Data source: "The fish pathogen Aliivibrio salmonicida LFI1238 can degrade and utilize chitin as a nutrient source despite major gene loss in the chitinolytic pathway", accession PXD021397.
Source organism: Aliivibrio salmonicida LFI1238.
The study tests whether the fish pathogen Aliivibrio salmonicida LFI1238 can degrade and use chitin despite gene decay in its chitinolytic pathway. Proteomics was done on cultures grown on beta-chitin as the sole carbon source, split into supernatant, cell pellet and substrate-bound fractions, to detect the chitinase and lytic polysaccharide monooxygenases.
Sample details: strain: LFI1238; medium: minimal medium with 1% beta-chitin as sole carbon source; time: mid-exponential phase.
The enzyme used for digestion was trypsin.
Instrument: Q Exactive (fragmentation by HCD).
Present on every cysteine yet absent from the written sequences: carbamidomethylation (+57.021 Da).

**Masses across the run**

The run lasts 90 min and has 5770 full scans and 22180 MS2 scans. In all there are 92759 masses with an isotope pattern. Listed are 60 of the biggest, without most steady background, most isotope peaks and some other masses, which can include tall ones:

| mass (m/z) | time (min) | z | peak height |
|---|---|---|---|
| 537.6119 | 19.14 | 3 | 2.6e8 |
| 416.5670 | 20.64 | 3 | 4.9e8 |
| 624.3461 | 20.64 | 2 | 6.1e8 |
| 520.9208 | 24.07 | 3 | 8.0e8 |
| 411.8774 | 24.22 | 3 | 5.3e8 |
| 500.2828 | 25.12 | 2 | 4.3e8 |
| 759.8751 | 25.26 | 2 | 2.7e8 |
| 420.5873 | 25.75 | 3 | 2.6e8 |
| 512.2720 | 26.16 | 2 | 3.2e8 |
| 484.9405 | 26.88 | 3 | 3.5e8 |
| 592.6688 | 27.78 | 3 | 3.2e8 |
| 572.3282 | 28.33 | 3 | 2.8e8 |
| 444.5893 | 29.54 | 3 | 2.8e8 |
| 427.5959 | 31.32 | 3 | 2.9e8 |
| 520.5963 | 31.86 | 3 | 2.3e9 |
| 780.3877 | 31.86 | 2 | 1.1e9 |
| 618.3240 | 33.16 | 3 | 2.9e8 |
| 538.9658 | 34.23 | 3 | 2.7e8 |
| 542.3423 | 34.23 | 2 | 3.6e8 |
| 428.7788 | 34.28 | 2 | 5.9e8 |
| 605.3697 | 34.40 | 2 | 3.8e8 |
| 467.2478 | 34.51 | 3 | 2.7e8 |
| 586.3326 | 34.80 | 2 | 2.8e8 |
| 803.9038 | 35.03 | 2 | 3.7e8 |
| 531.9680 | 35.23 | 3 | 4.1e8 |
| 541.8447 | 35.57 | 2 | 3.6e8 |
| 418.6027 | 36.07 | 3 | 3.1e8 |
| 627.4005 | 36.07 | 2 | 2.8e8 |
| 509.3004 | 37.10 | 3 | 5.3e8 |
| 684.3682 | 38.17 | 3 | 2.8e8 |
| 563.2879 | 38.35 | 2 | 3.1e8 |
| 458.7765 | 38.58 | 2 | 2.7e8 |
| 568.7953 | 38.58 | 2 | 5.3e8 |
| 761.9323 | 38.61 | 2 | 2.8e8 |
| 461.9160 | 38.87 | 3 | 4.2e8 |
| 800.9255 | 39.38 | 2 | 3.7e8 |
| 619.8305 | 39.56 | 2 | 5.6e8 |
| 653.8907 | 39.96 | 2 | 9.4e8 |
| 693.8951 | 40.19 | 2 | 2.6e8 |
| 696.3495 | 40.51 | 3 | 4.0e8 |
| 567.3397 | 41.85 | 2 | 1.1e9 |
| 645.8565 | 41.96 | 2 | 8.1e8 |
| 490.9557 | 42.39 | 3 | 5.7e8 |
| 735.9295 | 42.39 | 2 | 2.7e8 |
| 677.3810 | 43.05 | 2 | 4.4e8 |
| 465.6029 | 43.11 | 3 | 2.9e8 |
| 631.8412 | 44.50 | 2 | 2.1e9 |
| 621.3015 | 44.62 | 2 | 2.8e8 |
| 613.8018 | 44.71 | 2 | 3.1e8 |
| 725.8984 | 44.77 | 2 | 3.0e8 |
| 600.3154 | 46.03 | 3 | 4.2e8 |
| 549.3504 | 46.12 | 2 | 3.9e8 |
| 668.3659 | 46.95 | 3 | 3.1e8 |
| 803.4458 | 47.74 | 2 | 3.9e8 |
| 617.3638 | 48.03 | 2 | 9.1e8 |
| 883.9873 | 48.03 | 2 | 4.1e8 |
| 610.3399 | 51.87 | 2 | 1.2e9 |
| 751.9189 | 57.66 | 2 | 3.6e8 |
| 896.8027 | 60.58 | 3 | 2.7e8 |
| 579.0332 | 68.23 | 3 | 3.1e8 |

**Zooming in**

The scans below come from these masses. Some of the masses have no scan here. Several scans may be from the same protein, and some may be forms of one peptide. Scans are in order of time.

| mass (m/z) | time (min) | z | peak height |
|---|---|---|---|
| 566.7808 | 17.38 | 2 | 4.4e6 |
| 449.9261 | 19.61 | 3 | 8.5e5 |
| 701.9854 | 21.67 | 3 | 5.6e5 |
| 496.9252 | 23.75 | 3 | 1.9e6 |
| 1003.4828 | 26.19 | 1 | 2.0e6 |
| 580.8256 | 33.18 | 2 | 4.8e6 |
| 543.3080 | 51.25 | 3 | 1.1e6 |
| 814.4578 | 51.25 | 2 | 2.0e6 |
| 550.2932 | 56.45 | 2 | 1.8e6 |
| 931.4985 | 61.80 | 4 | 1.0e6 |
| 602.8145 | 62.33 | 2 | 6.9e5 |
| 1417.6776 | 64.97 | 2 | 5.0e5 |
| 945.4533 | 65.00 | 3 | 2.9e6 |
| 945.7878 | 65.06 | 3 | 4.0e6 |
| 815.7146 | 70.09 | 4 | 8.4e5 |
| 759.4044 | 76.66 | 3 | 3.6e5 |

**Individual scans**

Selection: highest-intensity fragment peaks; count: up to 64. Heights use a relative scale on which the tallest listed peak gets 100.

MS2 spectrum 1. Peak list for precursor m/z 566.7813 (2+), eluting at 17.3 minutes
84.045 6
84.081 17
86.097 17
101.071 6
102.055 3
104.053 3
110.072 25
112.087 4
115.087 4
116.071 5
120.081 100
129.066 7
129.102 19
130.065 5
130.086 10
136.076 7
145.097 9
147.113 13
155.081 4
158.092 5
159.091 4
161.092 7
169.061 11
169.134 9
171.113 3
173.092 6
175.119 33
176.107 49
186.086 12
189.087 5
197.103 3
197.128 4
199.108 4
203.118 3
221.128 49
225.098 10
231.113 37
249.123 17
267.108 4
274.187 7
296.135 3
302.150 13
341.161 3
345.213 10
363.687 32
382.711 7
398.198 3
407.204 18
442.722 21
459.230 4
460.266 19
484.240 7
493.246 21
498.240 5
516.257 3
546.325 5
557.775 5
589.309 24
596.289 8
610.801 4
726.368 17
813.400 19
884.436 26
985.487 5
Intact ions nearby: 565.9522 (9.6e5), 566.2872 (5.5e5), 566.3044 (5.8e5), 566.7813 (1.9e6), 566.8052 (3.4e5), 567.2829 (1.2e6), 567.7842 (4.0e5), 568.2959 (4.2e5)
Possible sequences:
#1 FTASHEWVR: near certain
Annotated peaks: 175.119 [y(1)], 274.187 [y(2)], 460.266 [y(3)], 589.309 [y(4)], 726.368 [y(5)], 363.687 [y(5)^2], 813.400 [y(6)], 407.204 [y(6)^2], 884.436 [y(7)], 442.722 [y(7)^2], 985.487 [y(8)], 493.246 [y(8)^2], 249.123 [b(2)], 158.092 [y(1)-NH3], 398.198 [y(6)-H2O^2], 484.240 [y(8)-H2O^2], 231.113 [b(2)-H2O], 302.150 [b(3)-H2O], 221.128 [a(2)], 557.775 [precursor-H2O^2], 145.097 [int(TA-CO)], 155.081 [int(TA-H2O)], 173.092 [int(TA)], 197.103 [int(SH-CO)], 225.098 [int(SH)], 267.108 [int(HE)], 296.135 [int(ASH)], 84.045 [immonium E-H2O], 102.055 [immonium E], 110.072 [immonium H], 112.087 [immonium R-NH3], 120.081 [immonium F], 159.091 [immonium W]

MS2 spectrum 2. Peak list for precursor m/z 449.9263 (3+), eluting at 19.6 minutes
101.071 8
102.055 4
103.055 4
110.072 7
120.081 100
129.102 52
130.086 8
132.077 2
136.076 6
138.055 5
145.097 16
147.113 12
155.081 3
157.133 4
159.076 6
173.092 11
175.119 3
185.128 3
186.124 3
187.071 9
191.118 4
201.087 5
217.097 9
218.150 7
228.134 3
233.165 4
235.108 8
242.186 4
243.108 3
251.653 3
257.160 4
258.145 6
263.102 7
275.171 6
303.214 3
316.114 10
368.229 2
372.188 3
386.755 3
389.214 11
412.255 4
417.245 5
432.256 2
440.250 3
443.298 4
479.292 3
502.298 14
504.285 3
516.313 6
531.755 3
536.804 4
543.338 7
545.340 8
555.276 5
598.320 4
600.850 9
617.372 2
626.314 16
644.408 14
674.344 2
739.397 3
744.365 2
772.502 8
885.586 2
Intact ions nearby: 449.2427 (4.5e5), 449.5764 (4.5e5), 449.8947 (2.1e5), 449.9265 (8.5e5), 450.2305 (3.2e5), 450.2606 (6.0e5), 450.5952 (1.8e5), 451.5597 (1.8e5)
Possible sequences:
#1 FDAEIKVIERK: near certain
Annotated peaks: 147.113 [y(1)], 303.214 [y(2)], 432.256 [y(3)], 545.340 [y(4)], 644.408 [y(5)], 772.502 [y(6)], 386.755 [y(6)^2], 885.586 [y(7)], 443.298 [y(7)^2], 543.338 [y(9)^2], 600.850 [y(10)^2], 263.102 [b(2)], 129.102 [y(1)-H2O], 130.086 [y(1)-NH3], 235.108 [a(2)], 316.114 [int(DAE)], 102.055 [immonium E], 120.081 [immonium F]

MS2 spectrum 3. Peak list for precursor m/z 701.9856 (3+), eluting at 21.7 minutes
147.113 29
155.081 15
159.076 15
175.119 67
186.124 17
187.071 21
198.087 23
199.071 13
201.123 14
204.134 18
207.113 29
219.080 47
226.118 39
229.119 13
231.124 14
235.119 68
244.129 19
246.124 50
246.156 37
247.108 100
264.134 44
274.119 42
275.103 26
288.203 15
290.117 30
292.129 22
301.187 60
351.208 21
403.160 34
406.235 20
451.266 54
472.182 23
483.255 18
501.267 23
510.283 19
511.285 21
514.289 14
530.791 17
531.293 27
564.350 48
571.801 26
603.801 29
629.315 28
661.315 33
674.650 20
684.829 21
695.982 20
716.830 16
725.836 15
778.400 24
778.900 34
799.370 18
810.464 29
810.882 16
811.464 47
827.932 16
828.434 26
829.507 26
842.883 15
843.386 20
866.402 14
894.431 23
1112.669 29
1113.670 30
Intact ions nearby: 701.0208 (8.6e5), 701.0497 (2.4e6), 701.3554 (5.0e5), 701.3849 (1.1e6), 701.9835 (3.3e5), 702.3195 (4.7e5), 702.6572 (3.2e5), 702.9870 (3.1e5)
Possible sequences: no confident match

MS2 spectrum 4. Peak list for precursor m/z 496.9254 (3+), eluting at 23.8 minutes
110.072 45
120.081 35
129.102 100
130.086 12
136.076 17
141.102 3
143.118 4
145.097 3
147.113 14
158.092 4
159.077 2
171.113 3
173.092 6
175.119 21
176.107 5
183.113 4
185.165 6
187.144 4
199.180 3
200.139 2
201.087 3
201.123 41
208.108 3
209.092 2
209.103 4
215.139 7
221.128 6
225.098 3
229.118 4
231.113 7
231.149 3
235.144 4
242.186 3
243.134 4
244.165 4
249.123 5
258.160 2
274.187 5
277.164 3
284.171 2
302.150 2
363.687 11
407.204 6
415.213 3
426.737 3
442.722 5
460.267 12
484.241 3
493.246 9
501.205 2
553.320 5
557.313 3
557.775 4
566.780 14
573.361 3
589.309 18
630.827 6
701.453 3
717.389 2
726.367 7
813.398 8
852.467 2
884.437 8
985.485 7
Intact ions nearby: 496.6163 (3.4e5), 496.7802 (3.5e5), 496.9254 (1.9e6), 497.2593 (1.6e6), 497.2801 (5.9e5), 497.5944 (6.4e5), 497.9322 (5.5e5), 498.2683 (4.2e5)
Relative to scan 1, this peptide measures about 356.21 Da heavier. Shared peaks include scan 1's y(5), y(5)^2, y(6), y(6)^2, y(7), y(7)^2, y(8) and y(8)^2.
Possible sequences:
#1 DLKFTASHEWVR: near certain
Annotated peaks: 175.119 [y(1)], 274.187 [y(2)], 460.267 [y(3)], 589.309 [y(4)], 726.367 [y(5)], 363.687 [y(5)^2], 813.398 [y(6)], 407.204 [y(6)^2], 884.437 [y(7)], 442.722 [y(7)^2], 985.485 [y(8)], 493.246 [y(8)^2], 566.780 [y(9)^2], 630.827 [y(10)^2], 229.118 [b(2)], 158.092 [y(1)-NH3], 484.241 [y(8)-H2O^2], 557.775 [y(9)-H2O^2], 201.123 [a(2)], 145.097 [int(TA-CO)], 159.077 [int(AS)], 173.092 [int(TA)], 221.128 [int(FT-CO)], 225.098 [int(SH)], 231.113 [int(FT-H2O)], 242.186 [int(LK)], 249.123 [int(FT)], 110.072 [immonium H], 120.081 [immonium F]

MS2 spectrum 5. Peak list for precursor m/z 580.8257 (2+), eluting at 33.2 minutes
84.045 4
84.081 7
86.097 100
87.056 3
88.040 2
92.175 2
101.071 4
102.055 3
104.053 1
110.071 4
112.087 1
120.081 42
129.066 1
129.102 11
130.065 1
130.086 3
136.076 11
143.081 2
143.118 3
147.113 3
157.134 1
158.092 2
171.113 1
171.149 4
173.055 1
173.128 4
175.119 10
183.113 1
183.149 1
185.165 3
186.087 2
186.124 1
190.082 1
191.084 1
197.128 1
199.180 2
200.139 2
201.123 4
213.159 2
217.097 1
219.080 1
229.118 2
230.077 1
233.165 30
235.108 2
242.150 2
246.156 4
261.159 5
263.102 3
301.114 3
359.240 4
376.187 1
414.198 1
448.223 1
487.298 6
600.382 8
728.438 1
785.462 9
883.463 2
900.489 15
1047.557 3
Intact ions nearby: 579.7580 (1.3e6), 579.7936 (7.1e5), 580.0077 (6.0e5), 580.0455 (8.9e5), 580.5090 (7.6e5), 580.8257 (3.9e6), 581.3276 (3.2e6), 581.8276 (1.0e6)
Possible sequences:
#1 IFDGQLQLAR: near certain
Annotated peaks: 175.119 [y(1)], 246.156 [y(2)], 359.240 [y(3)], 487.298 [y(4)], 600.382 [y(5)], 728.438 [y(6)], 785.462 [y(7)], 900.489 [y(8)], 1047.557 [y(9)], 261.159 [b(2)], 376.187 [b(3)], 158.092 [y(1)-NH3], 883.463 [y(8)-NH3], 233.165 [a(2)], 173.055 [int(DG)], 186.087 [int(GQ)], 235.108 [int(FD-CO)], 242.150 [int(QL)], 263.102 [int(FD)], 301.114 [int(DGQ)], 414.198 [int(DGQL)], 84.045 [immonium Q-NH3], 86.097 [immonium L/I], 88.040 [immonium D], 101.071 [immonium Q], 112.087 [immonium R-NH3], 120.081 [immonium F]

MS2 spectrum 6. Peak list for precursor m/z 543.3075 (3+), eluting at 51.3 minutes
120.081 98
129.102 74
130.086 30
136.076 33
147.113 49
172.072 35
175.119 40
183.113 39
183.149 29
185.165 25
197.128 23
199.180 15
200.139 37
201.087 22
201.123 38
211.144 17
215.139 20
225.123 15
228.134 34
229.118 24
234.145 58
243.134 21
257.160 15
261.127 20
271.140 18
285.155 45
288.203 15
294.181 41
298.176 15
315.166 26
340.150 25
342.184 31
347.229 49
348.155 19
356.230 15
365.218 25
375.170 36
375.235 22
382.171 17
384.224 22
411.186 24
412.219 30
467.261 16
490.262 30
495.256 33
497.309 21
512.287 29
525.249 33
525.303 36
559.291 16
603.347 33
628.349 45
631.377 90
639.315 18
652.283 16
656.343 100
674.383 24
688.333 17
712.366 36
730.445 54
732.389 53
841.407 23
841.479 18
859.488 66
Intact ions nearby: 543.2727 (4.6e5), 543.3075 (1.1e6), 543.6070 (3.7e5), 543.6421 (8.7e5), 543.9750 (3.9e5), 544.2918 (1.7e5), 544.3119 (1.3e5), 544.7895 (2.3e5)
Possible sequences:
#1 MPISNIIEVGNIISK: near certain
Annotated peaks: 147.113 [y(1)], 234.145 [y(2)], 347.229 [y(3)], 631.377 [y(6)], 730.445 [y(7)], 859.488 [y(8)], 342.184 [b(3)], 656.343 [b(6)], 129.102 [y(1)-H2O], 130.086 [y(1)-NH3], 841.479 [y(8)-H2O], 525.249 [b(5)-H2O], 639.315 [b(6)-NH3], 628.349 [a(6)], 271.140 [int(VGN)], 285.155 [int(GNI)], 298.176 [int(PIS)], 315.166 [int(ISN)], 384.224 [int(VGNI)], 412.219 [int(PISN)], 525.303 [int(PISNI)]

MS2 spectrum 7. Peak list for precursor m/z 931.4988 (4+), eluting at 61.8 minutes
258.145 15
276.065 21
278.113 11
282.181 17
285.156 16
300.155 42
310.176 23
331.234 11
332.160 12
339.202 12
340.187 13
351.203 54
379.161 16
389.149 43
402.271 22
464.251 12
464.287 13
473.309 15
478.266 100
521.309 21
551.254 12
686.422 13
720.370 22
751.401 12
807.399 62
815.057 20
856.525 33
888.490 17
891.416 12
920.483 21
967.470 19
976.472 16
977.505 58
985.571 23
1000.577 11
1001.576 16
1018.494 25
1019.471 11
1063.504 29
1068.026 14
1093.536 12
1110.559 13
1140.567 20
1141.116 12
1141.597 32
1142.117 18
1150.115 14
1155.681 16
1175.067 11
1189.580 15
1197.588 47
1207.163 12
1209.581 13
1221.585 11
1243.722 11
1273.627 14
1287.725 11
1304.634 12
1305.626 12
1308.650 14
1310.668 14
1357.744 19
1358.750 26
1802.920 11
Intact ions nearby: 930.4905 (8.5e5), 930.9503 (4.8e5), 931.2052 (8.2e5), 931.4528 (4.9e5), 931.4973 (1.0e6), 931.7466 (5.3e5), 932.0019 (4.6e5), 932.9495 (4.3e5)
Possible sequences:
#1 FEDKTNQLSPELSSLLKPAISIIGYGLSNQPAYK isolated at M+1: very likely
Annotated peaks: 310.176 [y(2)], 478.266 [y(4)], 720.370 [y(6)], 807.399 [y(7)], 920.483 [y(8)], 977.505 [y(9)], 1140.567 [y(10)], 1197.588 [y(11)], 1310.668 [y(12)], 976.472 [b(8)], 1063.504 [b(9)], 1802.920 [b(16)], 1150.115 [b(21)^2], 1141.116 [b(21)-H2O^2], 1141.597 [b(21)-NH3^2], 258.145 [int(GLS)], 278.113 [int(GYG)], 282.181 [int(PAI)], 332.160 [int(PAY)], 340.187 [int(PEL)]

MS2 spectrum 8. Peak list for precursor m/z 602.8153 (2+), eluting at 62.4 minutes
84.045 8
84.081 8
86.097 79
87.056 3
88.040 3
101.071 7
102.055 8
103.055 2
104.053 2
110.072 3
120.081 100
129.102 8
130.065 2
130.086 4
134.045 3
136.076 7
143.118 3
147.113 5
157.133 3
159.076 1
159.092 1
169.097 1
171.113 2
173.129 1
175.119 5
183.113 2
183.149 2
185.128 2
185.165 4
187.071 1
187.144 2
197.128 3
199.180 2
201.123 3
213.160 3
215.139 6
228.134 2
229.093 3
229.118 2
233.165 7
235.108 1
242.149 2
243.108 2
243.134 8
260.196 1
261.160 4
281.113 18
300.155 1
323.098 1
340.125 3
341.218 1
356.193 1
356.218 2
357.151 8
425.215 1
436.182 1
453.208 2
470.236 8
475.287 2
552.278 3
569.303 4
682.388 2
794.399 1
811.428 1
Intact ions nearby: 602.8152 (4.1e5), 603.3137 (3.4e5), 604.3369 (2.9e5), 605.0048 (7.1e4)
Possible sequences:
#1 NNQLVIELFD: near certain
Annotated peaks: 134.045 [y(1)], 281.113 [y(2)], 229.093 [b(2)], 357.151 [b(3)], 470.236 [b(4)], 569.303 [b(5)], 682.388 [b(6)], 811.428 [b(7)], 340.125 [b(3)-NH3], 453.208 [b(4)-NH3], 552.278 [b(5)-NH3], 794.399 [b(7)-NH3], 87.056 [a(1)], 185.165 [int(LV-CO)], 213.160 [int(LV)], 215.139 [int(IE-CO)], 233.165 [int(LF-CO)], 242.149 [int(QL)], 243.108 [int(NQ)], 243.134 [int(IE)], 261.160 [int(LF)], 341.218 [int(QLV)], 356.193 [int(NQL)], 356.218 [int(IEL)], 84.045 [immonium E-H2O], 86.097 [immonium L/I], 88.040 [immonium D], 101.071 [immonium Q], 102.055 [immonium E], 120.081 [immonium F]

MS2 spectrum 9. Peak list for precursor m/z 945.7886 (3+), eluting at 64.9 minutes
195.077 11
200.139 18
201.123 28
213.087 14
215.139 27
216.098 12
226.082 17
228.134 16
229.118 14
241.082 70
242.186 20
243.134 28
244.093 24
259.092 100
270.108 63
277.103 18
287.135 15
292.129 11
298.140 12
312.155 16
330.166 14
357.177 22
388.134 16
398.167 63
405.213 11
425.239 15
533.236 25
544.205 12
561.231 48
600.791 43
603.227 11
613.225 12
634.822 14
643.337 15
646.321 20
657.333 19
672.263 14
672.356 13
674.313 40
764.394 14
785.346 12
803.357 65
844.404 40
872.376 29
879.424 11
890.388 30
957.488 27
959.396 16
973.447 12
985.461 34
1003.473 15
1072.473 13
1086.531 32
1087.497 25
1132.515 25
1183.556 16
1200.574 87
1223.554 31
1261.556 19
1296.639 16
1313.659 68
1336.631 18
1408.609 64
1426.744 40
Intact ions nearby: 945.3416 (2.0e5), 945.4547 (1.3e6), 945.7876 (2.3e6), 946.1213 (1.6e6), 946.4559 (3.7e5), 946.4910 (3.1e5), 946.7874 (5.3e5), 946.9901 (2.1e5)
Possible sequences:
#1 IKLSDDGDLENLIPGDQYLESIEEE isolated at M+1: very likely
Annotated peaks: 277.103 [y(2)], 1408.609 [y(12)], 242.186 [b(2)], 672.356 [b(6)], 844.404 [b(8)], 957.488 [b(9)], 1086.531 [b(10)], 1200.574 [b(11)], 600.791 [b(11)^2], 1313.659 [b(12)], 657.333 [b(12)^2], 1426.744 [b(13)], 259.092 [y(2)-H2O], 388.134 [y(3)-H2O], 1183.556 [b(11)-NH3], 1296.639 [b(12)-NH3], 270.108 [int(PGD)], 312.155 [int(LES-H2O)], 330.166 [int(LES)], 357.177 [int(LEN)], 398.167 [int(PGDQ)], 405.213 [int(QYL)], 561.231 [int(PGDQY)], 674.313 [int(PGDQYL)]

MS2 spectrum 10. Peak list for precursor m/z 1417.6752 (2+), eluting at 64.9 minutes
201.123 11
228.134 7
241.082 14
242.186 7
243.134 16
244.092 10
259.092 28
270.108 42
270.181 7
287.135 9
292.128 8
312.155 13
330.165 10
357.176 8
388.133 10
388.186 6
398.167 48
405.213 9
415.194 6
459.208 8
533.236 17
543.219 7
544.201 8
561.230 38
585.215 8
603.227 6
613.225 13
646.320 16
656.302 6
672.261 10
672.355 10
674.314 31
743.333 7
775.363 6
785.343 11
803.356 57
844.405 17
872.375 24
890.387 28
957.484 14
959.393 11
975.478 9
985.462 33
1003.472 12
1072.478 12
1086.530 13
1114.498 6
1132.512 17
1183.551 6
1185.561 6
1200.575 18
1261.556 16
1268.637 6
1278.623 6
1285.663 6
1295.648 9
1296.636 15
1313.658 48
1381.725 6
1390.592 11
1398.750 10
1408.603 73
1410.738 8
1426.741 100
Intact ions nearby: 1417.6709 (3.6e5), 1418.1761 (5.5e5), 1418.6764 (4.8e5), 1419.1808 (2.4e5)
Possible sequences:
#1 IKLSDDGDLENLIPGDQYLESIEEE: very likely
Annotated peaks: 1408.603 [y(12)], 242.186 [b(2)], 672.355 [b(6)], 844.405 [b(8)], 957.484 [b(9)], 1086.530 [b(10)], 1200.575 [b(11)], 1313.658 [b(12)], 1426.741 [b(13)], 259.092 [y(2)-H2O], 388.133 [y(3)-H2O], 1390.592 [y(12)-H2O], 1183.551 [b(11)-NH3], 1295.648 [b(12)-H2O], 1296.636 [b(12)-NH3], 1285.663 [a(12)], 1398.750 [a(13)], 270.108 [int(PGD)], 312.155 [int(LES-H2O)], 330.165 [int(LES)], 357.176 [int(LEN)], 398.167 [int(PGDQ)], 405.213 [int(QYL)], 459.208 [int(ESIE)], 561.230 [int(PGDQY)], 674.314 [int(PGDQYL)]

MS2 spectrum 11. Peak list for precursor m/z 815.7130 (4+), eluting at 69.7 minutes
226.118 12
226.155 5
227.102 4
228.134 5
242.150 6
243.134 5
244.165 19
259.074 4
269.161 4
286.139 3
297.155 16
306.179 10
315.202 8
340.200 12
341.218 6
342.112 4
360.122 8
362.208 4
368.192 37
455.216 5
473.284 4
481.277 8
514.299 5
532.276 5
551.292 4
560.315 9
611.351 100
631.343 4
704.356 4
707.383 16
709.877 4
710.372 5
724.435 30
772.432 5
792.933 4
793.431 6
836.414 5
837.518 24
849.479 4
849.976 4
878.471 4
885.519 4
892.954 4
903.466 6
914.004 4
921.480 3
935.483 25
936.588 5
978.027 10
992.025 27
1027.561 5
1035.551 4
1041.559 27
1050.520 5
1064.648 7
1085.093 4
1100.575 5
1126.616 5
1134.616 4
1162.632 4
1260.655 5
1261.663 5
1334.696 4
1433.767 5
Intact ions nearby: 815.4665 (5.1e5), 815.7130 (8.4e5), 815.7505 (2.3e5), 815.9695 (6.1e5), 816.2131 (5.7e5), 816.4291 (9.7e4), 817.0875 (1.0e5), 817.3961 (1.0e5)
Possible sequences: not identified
Seems to contain ions of: VVYSTVDAIEKHVLEADLVIGAVLIPGAAAPK/4 at m/z 815.46, with 244.165 [y(2)], 315.202 [y(3)], 362.208 [b(3)], 514.299 [y(6)], 611.351 [y(7)], 724.435 [y(8)], 837.518 [y(9)], 936.588 [y(10)], 1064.648 [y(12)]

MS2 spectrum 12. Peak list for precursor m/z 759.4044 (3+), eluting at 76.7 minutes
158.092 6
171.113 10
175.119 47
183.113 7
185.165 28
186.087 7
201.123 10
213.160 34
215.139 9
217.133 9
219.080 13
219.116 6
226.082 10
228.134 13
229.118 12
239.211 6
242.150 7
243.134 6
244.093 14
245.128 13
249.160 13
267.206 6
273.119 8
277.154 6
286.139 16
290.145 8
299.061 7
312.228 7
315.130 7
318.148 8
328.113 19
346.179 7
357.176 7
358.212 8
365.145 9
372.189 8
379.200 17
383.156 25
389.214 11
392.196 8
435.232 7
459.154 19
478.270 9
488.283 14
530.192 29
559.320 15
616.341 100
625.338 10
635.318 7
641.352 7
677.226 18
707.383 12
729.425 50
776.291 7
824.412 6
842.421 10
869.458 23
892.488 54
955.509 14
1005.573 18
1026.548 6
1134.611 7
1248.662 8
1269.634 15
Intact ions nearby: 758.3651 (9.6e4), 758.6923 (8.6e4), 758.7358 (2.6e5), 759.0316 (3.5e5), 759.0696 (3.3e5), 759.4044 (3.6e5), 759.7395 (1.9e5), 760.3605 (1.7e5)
Possible sequences: no peptide assigned
Seems to contain ions of: VLVEEASNIANELYLGAVVDR/3 at m/z 758.74, with 175.119 [y(1)], 213.160 [b(2)], 290.145 [y(2)], 312.228 [b(3)], 389.214 [y(3)], 488.283 [y(4)], 559.320 [y(5)], 616.341 [y(6)], 641.352 [b(6)], 729.425 [y(7)], 842.421 [b(8)], 892.488 [y(8)], 955.509 [b(9)], 1005.573 [y(9)], 1026.548 [b(10)], 1134.611 [y(10)], 1248.662 [y(11)], 1269.634 [b(12)]

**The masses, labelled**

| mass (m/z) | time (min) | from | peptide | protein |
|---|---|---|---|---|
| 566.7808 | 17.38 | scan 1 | FTASHEWVR | gcvH |
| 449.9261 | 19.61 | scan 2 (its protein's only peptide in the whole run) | FDAEIKVIERK | Uncharacterized protein (B6ERH3) (rests on one peptide) |
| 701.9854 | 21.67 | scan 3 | not assigned | - |
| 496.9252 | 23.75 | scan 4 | DLKFTASHEWVR | gcvH |
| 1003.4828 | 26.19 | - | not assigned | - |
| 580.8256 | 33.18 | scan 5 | IFDGQLQLAR | Plasmid stabilisation system protein (B6ERG8) |
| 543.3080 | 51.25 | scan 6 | MPISNIIEVGNIISK | Plasmid stabilisation system protein (B6ERG8) |
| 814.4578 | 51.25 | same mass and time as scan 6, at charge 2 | MPISNIIEVGNIISK | Plasmid stabilisation system protein (B6ERG8) |
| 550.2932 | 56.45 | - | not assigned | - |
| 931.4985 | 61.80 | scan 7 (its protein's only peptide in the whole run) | FEDKTNQLSPELSSLLKPAISIIGYGLSNQPAYK isolated at M+1 | Lipoprotein (B6ELS6) (rests on one peptide) |
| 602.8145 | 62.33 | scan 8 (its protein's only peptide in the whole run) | NNQLVIELFD | Lipoprotein (B6ELS6) (rests on one peptide) |
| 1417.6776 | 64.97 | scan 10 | IKLSDDGDLENLIPGDQYLESIEEE | gcvH |
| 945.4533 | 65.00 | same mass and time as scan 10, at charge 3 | IKLSDDGDLENLIPGDQYLESIEEE | gcvH |
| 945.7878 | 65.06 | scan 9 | IKLSDDGDLENLIPGDQYLESIEEE isolated at M+1 | gcvH |
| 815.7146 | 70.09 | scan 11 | not assigned | - |
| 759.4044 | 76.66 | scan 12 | not assigned | - |

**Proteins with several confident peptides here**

- Scans 1, 4, 9 and 10: 3 peptides of Glycine cleavage system H protein (gcvH, B6ES34). These scans cover residues 4-15 and 102-126 of its 126 residues.
- Scans 5 and 6: 2 peptides of Plasmid stabilisation system protein (VSAL_II0547, B6ERG8). These scans cover residues 20-34 and 72-81 of its 89 residues.
- Scans 7 and 8: 2 peptides of Lipoprotein (VSAL_I1559, B6ELS6). These scans cover residues 119-152 and 174-183 of its 183 residues.